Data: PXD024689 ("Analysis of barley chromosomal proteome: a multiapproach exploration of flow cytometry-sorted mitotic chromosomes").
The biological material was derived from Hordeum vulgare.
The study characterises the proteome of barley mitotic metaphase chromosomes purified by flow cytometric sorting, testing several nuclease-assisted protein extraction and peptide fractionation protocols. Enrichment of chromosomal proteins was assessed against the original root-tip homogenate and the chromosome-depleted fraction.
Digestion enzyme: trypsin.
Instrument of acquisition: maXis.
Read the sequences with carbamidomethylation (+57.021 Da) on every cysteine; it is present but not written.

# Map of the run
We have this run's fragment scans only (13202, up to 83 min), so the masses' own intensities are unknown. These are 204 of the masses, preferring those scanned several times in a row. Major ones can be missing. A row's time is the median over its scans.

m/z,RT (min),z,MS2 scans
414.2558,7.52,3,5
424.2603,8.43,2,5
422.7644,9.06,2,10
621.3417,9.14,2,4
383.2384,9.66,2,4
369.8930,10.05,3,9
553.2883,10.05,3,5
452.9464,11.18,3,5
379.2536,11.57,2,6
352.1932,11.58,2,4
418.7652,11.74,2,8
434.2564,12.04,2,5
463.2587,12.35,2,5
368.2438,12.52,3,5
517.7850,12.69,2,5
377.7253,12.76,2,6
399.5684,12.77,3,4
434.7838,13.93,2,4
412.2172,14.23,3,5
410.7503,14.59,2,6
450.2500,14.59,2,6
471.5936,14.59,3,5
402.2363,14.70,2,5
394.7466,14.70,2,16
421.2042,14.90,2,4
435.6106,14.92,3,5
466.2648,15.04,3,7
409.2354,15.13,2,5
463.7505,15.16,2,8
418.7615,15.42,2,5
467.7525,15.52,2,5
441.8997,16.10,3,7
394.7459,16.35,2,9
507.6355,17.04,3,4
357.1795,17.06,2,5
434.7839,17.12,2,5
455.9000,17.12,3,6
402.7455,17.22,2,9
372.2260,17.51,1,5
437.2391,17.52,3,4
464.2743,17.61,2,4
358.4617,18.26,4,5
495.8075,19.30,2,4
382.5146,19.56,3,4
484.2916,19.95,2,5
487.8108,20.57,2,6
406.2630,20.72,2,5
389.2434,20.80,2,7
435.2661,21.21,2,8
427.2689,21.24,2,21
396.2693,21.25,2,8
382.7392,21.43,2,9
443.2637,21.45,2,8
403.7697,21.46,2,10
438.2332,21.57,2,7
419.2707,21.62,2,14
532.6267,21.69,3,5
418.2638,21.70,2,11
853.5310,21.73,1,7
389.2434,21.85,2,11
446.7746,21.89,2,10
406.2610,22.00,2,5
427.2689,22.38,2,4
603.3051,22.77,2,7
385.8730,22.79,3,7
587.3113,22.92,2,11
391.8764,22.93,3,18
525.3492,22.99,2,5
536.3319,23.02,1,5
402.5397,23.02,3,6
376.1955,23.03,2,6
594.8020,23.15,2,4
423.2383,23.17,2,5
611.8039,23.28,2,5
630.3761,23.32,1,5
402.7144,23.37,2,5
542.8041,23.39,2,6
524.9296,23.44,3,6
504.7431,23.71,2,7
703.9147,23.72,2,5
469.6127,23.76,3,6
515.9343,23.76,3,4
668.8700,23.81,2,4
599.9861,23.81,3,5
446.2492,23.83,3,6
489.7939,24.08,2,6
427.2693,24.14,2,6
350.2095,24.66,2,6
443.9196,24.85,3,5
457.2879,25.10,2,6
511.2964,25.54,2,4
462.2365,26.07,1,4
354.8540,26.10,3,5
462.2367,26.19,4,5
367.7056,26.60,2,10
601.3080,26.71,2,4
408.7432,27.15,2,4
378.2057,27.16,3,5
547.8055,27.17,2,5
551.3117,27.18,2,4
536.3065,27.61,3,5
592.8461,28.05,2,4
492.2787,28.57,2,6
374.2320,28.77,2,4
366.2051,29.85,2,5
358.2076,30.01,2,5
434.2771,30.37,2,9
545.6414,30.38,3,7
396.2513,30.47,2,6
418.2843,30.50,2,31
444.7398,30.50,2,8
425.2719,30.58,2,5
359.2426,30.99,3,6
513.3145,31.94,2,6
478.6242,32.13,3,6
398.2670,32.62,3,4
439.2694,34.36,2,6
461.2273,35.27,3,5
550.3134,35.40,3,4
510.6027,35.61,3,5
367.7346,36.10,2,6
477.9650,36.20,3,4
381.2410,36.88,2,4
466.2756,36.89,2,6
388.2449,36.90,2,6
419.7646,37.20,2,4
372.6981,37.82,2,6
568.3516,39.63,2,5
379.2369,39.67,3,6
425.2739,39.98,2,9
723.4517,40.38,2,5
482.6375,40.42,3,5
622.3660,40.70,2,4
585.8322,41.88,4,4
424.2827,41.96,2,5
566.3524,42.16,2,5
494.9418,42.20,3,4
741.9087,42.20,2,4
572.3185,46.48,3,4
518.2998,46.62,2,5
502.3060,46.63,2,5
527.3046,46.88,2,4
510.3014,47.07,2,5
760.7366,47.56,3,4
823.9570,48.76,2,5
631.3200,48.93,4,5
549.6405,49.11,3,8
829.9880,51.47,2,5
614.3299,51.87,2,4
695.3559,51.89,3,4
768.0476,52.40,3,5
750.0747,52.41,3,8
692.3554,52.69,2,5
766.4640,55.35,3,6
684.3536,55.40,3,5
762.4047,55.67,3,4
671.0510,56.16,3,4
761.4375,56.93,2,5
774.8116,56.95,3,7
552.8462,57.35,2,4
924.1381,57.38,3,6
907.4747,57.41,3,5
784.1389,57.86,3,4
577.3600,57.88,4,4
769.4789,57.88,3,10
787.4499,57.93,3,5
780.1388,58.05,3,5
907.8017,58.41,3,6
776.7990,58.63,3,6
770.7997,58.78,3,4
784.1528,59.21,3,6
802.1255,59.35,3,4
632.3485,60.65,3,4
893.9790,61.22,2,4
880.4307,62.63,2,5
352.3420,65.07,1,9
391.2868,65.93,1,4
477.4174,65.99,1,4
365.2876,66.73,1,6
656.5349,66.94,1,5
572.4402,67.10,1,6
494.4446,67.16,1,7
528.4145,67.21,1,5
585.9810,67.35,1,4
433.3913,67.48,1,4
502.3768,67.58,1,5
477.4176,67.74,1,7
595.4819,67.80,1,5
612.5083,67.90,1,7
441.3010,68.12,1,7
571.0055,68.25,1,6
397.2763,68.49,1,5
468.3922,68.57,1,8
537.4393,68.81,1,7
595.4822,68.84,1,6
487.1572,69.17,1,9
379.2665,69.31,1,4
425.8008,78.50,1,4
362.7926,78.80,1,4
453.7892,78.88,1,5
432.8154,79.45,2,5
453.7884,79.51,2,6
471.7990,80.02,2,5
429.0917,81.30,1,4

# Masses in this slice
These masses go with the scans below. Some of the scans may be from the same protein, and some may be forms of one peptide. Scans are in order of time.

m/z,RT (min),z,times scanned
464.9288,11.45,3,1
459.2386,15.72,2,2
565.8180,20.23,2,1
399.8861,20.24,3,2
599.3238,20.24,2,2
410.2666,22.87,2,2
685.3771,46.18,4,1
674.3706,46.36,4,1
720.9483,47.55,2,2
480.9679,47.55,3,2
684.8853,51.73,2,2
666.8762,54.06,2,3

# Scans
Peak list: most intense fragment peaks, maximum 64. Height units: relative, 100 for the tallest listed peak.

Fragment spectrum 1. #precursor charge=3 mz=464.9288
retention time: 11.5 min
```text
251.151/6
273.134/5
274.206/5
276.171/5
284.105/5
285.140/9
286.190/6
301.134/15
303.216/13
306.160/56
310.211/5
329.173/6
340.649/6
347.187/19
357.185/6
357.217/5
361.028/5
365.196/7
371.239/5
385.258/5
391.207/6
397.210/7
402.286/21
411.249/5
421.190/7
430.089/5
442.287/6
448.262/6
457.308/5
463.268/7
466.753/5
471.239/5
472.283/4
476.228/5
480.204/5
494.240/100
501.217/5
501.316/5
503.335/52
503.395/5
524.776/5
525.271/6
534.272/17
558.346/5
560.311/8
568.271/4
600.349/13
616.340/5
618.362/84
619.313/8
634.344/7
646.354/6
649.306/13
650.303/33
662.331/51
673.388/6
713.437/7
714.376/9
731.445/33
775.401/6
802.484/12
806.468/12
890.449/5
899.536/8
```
Candidate: HLNEPALDTVKR
Confidence in the match: near certain
Next best: none close
Explained peaks:
251.15,b2
286.19,y2-NH3
303.22,y2
347.19,b3-H2O
357.22,y6-H2O²⁺
365.20,b3
385.26,y3-NH3
397.21,internal-PALD
402.29,y3
476.23,b4-H2O
494.24,b4
503.34,y4
600.35,y5-H2O
618.36,y5
662.33,b6
713.44,y6-H2O
731.45,y6
802.48,y7
890.45,b8
899.54,y8

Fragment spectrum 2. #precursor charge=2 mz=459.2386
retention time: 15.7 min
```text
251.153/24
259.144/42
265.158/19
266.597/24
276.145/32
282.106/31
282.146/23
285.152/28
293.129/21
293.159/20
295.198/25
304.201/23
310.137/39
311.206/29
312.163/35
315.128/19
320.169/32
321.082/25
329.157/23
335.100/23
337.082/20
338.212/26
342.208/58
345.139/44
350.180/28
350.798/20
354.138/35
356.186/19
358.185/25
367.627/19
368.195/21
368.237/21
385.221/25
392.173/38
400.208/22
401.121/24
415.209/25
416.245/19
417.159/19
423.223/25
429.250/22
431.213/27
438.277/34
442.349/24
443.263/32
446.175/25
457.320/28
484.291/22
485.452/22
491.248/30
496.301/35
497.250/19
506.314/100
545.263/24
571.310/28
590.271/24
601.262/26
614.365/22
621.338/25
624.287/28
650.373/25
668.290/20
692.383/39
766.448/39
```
Candidate: unidentified

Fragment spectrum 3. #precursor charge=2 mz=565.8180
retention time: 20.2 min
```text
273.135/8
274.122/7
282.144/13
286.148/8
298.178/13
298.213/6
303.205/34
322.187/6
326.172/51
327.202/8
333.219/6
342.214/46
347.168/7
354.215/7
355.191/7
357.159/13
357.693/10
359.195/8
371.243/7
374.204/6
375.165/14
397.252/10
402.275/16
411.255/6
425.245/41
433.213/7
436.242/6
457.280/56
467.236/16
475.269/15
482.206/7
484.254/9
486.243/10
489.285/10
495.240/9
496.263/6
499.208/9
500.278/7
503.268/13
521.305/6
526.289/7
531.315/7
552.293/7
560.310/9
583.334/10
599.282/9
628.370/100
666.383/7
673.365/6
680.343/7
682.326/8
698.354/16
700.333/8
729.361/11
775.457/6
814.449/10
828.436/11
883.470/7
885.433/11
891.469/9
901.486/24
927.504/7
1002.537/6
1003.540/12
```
Candidate: KTSWPEVVGK
Confidence in the match: near certain
Next best: none close
Explained peaks:
303.21,y3
326.17,internal-PEV
402.28,y4
425.25,internal-PEVV
475.27,a4
484.25,b9-NH3²⁺
486.24,b4-NH3
503.27,b4
531.32,y5
628.37,y6
729.36,b6
814.45,y7
828.44,b7
883.47,y8-H2O
901.49,y8
927.50,b8
1002.54,y9

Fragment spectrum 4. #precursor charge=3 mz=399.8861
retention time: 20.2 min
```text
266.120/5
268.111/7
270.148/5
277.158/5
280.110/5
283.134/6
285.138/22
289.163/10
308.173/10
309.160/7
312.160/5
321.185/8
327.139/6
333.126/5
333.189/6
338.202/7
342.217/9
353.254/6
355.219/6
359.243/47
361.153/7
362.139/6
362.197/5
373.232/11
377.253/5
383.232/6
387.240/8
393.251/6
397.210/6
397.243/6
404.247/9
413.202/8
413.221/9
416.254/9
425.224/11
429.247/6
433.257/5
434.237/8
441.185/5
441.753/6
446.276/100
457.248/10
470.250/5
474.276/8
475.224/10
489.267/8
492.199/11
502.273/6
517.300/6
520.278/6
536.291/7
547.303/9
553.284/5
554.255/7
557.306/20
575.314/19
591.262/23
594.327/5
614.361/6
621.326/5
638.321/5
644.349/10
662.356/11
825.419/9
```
Candidate: MKLYSESLAR
Confidence in the match: near certain
Next best: none close
Explained peaks:
277.16,internal-LY
312.16,b5²⁺
342.22,y3-NH3
355.22,b3-H2O
359.24,y3
373.23,b3
413.20,y7²⁺
429.25,y4-NH3
446.28,y4
536.29,b4
557.31,y5-H2O
575.31,y5
644.35,y6-H2O
662.36,y6
825.42,y7

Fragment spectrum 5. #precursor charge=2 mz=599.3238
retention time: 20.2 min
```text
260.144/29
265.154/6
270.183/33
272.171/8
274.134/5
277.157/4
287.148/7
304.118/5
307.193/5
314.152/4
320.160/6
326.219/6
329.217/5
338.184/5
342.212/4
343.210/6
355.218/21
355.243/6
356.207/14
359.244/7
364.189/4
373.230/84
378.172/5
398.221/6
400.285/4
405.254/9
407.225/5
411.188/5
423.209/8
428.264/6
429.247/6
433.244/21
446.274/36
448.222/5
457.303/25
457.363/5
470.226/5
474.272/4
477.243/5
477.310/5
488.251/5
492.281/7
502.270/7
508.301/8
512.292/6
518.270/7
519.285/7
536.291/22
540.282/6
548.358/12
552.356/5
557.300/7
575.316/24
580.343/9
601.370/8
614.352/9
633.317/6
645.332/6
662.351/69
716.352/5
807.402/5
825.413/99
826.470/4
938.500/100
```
Same neutral mass as scan 4, in a different charge state and at about the same time. Recurring here: that scan's b3, b4, y3, y4, y5, y6 and y7.
Candidate: MKLYSESLAR
Confidence in the match: near certain
Next best: none close
Explained peaks:
260.14,b2
277.16,internal-LY
342.21,y3-NH3
355.22,b3-H2O
359.24,y3
364.19,internal-LYS
373.23,b3
405.25,internal-KLY
428.26,y4-H2O
429.25,y4-NH3
446.27,y4
492.28,internal-KLYS
508.30,a4
536.29,b4
575.32,y5
662.35,y6
807.40,y7-H2O
825.41,y7
938.50,y8

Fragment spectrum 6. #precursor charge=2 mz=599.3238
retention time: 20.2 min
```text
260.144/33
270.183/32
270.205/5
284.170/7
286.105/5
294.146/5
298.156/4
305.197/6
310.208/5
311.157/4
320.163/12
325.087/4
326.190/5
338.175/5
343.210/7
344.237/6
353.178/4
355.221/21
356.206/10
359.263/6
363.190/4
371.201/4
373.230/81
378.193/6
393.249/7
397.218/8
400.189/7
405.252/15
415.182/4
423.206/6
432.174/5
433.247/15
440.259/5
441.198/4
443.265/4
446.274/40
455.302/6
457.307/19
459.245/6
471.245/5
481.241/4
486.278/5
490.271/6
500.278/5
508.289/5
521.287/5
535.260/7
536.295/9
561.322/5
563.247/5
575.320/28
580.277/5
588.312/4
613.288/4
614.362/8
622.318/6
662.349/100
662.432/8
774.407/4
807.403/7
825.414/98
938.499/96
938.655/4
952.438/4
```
The same precursor as scan 5 and at about the same time. The peaks in common include that scan's b2, b3, b4, y4, y5, y6, y7 and y8.
Candidate: MKLYSESLAR
Confidence in the match: near certain
Next best: none close
Explained peaks:
260.14,b2
355.22,b3-H2O
356.21,b3-NH3
373.23,b3
405.25,internal-KLY
446.27,y4
536.30,b4
575.32,y5
662.35,y6
807.40,y7-H2O
825.41,y7
938.50,y8

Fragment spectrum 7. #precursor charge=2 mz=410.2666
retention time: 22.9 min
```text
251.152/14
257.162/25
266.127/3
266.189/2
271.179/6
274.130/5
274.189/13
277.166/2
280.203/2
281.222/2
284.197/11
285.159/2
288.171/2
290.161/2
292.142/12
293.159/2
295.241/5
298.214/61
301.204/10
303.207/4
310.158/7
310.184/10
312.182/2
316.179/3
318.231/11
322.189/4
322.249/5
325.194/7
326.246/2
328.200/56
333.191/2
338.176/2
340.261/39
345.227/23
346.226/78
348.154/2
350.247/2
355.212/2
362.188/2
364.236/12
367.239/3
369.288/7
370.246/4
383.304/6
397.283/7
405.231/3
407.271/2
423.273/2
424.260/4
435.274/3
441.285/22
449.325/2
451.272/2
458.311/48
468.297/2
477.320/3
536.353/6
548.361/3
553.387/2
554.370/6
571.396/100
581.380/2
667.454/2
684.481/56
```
Candidate: unassigned

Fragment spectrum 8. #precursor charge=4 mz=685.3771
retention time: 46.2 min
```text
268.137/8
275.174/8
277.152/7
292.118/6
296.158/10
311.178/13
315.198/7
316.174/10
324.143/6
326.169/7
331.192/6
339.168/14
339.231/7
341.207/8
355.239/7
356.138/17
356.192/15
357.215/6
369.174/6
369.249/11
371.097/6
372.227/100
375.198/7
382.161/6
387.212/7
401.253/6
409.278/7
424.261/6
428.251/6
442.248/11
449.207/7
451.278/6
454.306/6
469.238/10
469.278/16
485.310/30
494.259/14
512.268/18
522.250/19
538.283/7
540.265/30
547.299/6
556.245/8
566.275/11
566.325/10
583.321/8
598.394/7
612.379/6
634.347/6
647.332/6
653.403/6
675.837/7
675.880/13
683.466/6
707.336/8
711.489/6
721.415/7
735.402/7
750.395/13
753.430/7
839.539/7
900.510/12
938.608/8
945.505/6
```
Candidate: AIAIMSHPIPNTNESHSVQIILPQK
Confidence in the match: very likely
Next best: none close
Explained peaks:
275.17,y2
356.14,internal-MSH
369.25,b4
372.23,y3
428.25,internal-SVQI
454.31,internal-VQII
485.31,y4
598.39,y5
711.49,y6
839.54,y7
938.61,y8

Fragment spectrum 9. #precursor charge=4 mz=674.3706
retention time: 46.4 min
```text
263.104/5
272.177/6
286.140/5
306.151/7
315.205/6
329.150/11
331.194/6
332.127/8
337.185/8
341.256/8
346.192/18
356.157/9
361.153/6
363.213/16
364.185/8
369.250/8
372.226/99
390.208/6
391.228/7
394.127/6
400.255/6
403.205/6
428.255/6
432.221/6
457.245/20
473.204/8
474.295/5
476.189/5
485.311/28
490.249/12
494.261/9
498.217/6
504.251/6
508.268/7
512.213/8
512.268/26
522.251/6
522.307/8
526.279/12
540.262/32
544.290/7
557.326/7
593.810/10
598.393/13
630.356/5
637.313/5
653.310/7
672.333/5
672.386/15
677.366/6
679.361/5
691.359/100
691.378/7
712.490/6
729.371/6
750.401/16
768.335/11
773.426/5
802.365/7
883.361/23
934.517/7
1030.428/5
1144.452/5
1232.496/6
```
Candidate: AIAIMSHPIPNANDSHSVQIILPQK
Confidence in the match: toss-up
Next best: none close
Explained peaks:
341.26,a4
369.25,b4
372.23,y3
428.26,internal-SVQI
485.31,y4
512.21,internal-PNAND
598.39,y5
934.52,b9

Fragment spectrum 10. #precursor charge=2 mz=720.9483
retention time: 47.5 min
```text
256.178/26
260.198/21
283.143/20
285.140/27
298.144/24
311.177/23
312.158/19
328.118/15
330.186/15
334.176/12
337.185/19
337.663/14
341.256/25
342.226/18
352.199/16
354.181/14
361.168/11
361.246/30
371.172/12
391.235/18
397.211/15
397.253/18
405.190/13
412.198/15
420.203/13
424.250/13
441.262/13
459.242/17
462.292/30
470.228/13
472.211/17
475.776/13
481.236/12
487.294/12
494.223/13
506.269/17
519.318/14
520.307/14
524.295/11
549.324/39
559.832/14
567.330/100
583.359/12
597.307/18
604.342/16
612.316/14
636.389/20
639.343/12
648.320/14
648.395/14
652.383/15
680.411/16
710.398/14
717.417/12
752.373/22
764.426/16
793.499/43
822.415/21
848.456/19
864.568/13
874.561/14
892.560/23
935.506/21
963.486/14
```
Candidate: VRPVDLLVSTTLK
Confidence in the match: near certain
Next best: none close
Explained peaks:
256.18,b2
260.20,y2
312.16,internal-PVD
361.25,y3
397.25,b7²⁺
462.29,y4
549.32,y5
567.33,b5
648.40,y6
680.41,b6
793.50,b7
864.57,a8
874.56,y8
892.56,b8

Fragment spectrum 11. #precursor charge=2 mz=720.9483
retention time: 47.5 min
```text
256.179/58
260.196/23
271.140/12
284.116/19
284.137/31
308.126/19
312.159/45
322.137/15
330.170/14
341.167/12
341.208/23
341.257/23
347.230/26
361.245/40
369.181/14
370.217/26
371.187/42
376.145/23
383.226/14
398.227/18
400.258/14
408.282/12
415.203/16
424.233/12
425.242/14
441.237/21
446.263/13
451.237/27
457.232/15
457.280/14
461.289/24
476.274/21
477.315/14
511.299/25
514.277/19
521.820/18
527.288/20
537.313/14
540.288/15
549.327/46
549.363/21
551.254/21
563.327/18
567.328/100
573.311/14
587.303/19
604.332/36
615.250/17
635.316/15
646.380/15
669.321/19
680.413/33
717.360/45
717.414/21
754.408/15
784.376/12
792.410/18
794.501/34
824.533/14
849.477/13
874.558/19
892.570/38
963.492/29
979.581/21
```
Same precursor as scan 10 and at about the same time. Shared peaks include that scan's b2, b5, b6, b8, y2, y3, y5 and y8.
Candidate: VRPVDLLVSTTLK
Confidence in the match: near certain
Next best: none close
Explained peaks:
256.18,b2
260.20,y2
312.16,internal-PVD
361.25,y3
425.24,internal-PVDL
549.33,y5
567.33,b5
680.41,b6
874.56,y8
892.57,b8
979.58,b9

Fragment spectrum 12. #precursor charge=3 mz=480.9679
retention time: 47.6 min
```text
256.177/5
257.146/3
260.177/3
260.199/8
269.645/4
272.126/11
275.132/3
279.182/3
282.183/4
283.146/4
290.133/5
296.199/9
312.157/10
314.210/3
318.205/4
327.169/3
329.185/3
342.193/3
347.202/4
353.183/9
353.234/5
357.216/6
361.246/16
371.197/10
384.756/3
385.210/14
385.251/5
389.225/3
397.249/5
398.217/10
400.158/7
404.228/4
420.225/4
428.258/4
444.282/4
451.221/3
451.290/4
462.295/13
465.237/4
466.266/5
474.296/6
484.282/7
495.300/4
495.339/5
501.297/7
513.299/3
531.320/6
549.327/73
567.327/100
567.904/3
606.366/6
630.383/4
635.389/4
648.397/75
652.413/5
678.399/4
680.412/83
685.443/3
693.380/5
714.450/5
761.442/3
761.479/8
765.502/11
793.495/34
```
The same neutral mass as scan 10, in a different charge state and at about the same time. The peaks in common include that scan's b6, b7, b7²⁺, y2, y3, y4, y5 and y6.
Candidate: VRPVDLLVSTTLK
Confidence in the match: near certain
Next best: none close
Explained peaks:
256.18,b2
260.20,y2
272.13,internal-STT-H2O
290.13,internal-STT
312.16,internal-PVD
353.23,b3
361.25,y3
397.25,b7²⁺
444.28,y4-H2O
462.30,y4
495.30,y9²⁺
531.32,y5-H2O
549.33,y5
567.33,b5
630.38,y6-H2O
648.40,y6
652.41,a6
680.41,b6
761.48,y7
765.50,a7
793.50,b7

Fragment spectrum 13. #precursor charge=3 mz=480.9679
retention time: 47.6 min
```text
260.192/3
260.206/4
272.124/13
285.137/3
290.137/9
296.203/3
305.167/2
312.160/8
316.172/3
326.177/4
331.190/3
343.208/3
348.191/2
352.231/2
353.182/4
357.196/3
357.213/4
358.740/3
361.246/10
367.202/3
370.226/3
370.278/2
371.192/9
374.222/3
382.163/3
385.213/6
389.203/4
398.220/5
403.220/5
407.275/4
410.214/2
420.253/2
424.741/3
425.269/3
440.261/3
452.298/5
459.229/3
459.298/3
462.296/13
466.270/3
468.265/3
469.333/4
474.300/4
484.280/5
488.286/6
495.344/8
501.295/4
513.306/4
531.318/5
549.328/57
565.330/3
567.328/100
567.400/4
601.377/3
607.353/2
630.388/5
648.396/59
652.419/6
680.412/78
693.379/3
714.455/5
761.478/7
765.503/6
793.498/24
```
The same precursor as scan 12 and at about the same time. Recurring here: that scan's b5, b6, b7, y3, y4, y5, y6 and y7.
Candidate: VRPVDLLVSTTLK
Confidence in the match: near certain
Next best: none close
Explained peaks:
272.12,internal-STT-H2O
290.14,internal-STT
312.16,internal-PVD
361.25,y3
389.20,internal-VSTT
403.22,internal-STTL
452.30,b4
462.30,y4
531.32,y5-H2O
549.33,y5
567.33,b5
630.39,y6-H2O
648.40,y6
652.42,a6
680.41,b6
761.48,y7
765.50,a7
793.50,b7

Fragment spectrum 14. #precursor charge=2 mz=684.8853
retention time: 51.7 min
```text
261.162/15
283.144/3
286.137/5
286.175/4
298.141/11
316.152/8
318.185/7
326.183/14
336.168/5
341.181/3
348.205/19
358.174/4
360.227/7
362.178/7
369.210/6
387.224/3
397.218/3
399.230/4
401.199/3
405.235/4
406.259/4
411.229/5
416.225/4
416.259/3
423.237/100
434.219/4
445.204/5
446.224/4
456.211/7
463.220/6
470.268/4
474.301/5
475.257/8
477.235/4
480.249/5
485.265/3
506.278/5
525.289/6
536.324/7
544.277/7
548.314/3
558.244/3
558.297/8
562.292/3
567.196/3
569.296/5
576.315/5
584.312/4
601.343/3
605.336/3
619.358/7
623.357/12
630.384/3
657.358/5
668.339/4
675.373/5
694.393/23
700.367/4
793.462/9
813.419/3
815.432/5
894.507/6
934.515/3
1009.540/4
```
Candidate: IFVDTVASIPHIG
Confidence in the match: near certain
Next best: none close
Explained peaks:
261.16,b2
298.14,internal-VDT-H2O
316.15,internal-VDT
326.18,y3
348.21,internal-IPH
360.23,b3
423.24,y4
463.22,internal-FVDT
475.26,b4
536.32,y5
548.31,a5
558.30,b5-H2O
576.32,b5
605.34,y6-H2O
623.36,y6
657.36,b6-H2O
675.37,b6
694.39,y7
793.46,y8
815.43,b8-H2O
894.51,y9
1009.54,y10

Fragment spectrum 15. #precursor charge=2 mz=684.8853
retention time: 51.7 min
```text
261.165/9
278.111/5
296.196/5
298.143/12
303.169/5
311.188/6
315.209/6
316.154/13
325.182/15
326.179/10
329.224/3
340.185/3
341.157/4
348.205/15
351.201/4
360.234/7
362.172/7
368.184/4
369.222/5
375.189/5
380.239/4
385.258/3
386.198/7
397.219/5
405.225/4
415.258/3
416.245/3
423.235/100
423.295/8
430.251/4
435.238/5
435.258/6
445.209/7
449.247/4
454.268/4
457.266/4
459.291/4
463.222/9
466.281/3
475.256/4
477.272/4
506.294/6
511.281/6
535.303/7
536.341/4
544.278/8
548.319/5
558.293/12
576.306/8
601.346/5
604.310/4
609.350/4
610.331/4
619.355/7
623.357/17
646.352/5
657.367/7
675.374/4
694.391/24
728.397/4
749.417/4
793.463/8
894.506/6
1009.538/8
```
Same precursor as scan 14 and at about the same time. Recurring here: that scan's b6, y3, y4, y6, y7, y8, y9 and y10.
Candidate: IFVDTVASIPHIG
Confidence in the match: near certain
Next best: none close
Explained peaks:
298.14,internal-VDT-H2O
303.17,y6-H2O²⁺
316.15,internal-VDT
326.18,y3
348.21,internal-IPH
360.23,b3
362.17,internal-FVD
405.23,y4-H2O
423.24,y4
435.24,internal-SIPH
463.22,internal-FVDT
475.26,b4
558.29,b5-H2O
576.31,b5
623.36,y6
657.37,b6-H2O
675.37,b6
694.39,y7
728.40,b7-H2O
793.46,y8
894.51,y9
1009.54,y10

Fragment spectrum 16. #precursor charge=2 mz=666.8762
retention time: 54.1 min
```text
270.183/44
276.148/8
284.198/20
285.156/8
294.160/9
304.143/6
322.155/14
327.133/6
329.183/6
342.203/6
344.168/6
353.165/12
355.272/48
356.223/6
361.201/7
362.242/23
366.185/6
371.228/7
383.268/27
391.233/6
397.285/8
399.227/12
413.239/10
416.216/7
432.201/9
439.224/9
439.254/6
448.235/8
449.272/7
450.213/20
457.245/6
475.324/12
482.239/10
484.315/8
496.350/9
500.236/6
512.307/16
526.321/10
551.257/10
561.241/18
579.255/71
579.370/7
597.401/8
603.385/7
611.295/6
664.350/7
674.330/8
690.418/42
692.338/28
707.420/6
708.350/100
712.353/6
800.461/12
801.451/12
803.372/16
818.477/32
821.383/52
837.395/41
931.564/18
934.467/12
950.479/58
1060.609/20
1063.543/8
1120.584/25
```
Candidate: VIGILEPYSWR
Confidence in the match: near certain
Next best: none close
Explained peaks:
270.18,b3
284.20,internal-IGI
355.27,a4
356.22,internal-ILE
361.20,y2
383.27,b4
397.29,internal-IGIL
413.24,internal-GILE
448.24,y3
496.35,b5
611.30,y4
708.35,y5
837.40,y6
950.48,y7
1120.58,y9

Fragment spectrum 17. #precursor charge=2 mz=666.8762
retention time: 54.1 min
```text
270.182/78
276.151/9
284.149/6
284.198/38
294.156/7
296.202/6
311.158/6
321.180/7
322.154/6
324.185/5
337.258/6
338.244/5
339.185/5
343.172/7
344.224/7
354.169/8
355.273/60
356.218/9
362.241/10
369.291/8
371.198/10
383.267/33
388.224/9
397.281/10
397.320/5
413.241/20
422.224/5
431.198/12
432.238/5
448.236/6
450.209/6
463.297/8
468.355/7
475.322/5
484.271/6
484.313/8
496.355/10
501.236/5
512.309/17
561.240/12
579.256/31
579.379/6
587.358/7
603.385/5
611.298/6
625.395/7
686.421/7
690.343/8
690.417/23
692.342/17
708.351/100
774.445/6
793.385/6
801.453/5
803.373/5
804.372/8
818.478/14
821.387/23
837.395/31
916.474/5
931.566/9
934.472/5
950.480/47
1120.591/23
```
The same precursor as scan 16 and at about the same time. The peaks in common include scan 16's b4, b5, y3, y4, y5, y6, y7 and y9.
Candidate: VIGILEPYSWR
Confidence in the match: near certain
Next best: none close
Explained peaks:
270.18,b3
284.20,internal-IGI
355.27,a4
356.22,internal-ILE
383.27,b4
397.28,internal-IGIL
413.24,internal-GILE
448.24,y3
468.36,a5
496.36,b5
611.30,y4
625.40,b6
690.34,y5-H2O
708.35,y5
837.40,y6
950.48,y7
1120.59,y9

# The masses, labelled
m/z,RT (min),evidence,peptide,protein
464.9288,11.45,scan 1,HLNEPALDTVKR,Guanosine nucleotide diphosphate dissociation inhibitor (F2E0S1)
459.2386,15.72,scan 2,unlabelled,-
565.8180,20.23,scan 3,KTSWPEVVGK,Subtilisin-chymotrypsin inhibitor-2A (A0A8I6W3S9)
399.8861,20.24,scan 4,MKLYSESLAR,Guanosine nucleotide diphosphate dissociation inhibitor (F2E0S1)
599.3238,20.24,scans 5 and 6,MKLYSESLAR,Guanosine nucleotide diphosphate dissociation inhibitor (F2E0S1)
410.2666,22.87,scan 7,unlabelled,-
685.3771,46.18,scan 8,AIAIMSHPIPNTNESHSVQIILPQK,Guanosine nucleotide diphosphate dissociation inhibitor (F2E0S1)
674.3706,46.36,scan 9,AIAIMSHPIPNANDSHSVQIILPQK (uncertain),"a variant or close relative of Guanosine nucleotide diphosphate dissociation inhibitor (F2E0S1), if the peptide is right"
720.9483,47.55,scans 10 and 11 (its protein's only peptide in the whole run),VRPVDLLVSTTLK,FHA domain-containing protein (A0A8I7B9P6) (rests on one peptide)
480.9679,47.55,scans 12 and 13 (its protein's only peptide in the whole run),VRPVDLLVSTTLK,FHA domain-containing protein (A0A8I7B9P6) (rests on one peptide)
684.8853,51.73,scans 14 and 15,IFVDTVASIPHIG,Subtilisin-chymotrypsin inhibitor-2A (A0A8I6W3S9)
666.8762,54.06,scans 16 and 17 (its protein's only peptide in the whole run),VIGILEPYSWR,Predicted protein (F2DTH9) (rests on one peptide)

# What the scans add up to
- Scans 1, 4, 5, 6 and 8: 3 peptides of Guanosine nucleotide diphosphate dissociation inhibitor (LOC123442859, F2E0S1). These scans cover residues 196-217 and 301-325 of its 446 residues. Scan 9 may belong here too.
- Scans 3, 14 and 15: 2 peptides of Subtilisin-chymotrypsin inhibitor-2A (LOC123440009, A0A8I6W3S9). These scans cover residues 15-24 and 62-74 of its 74 residues.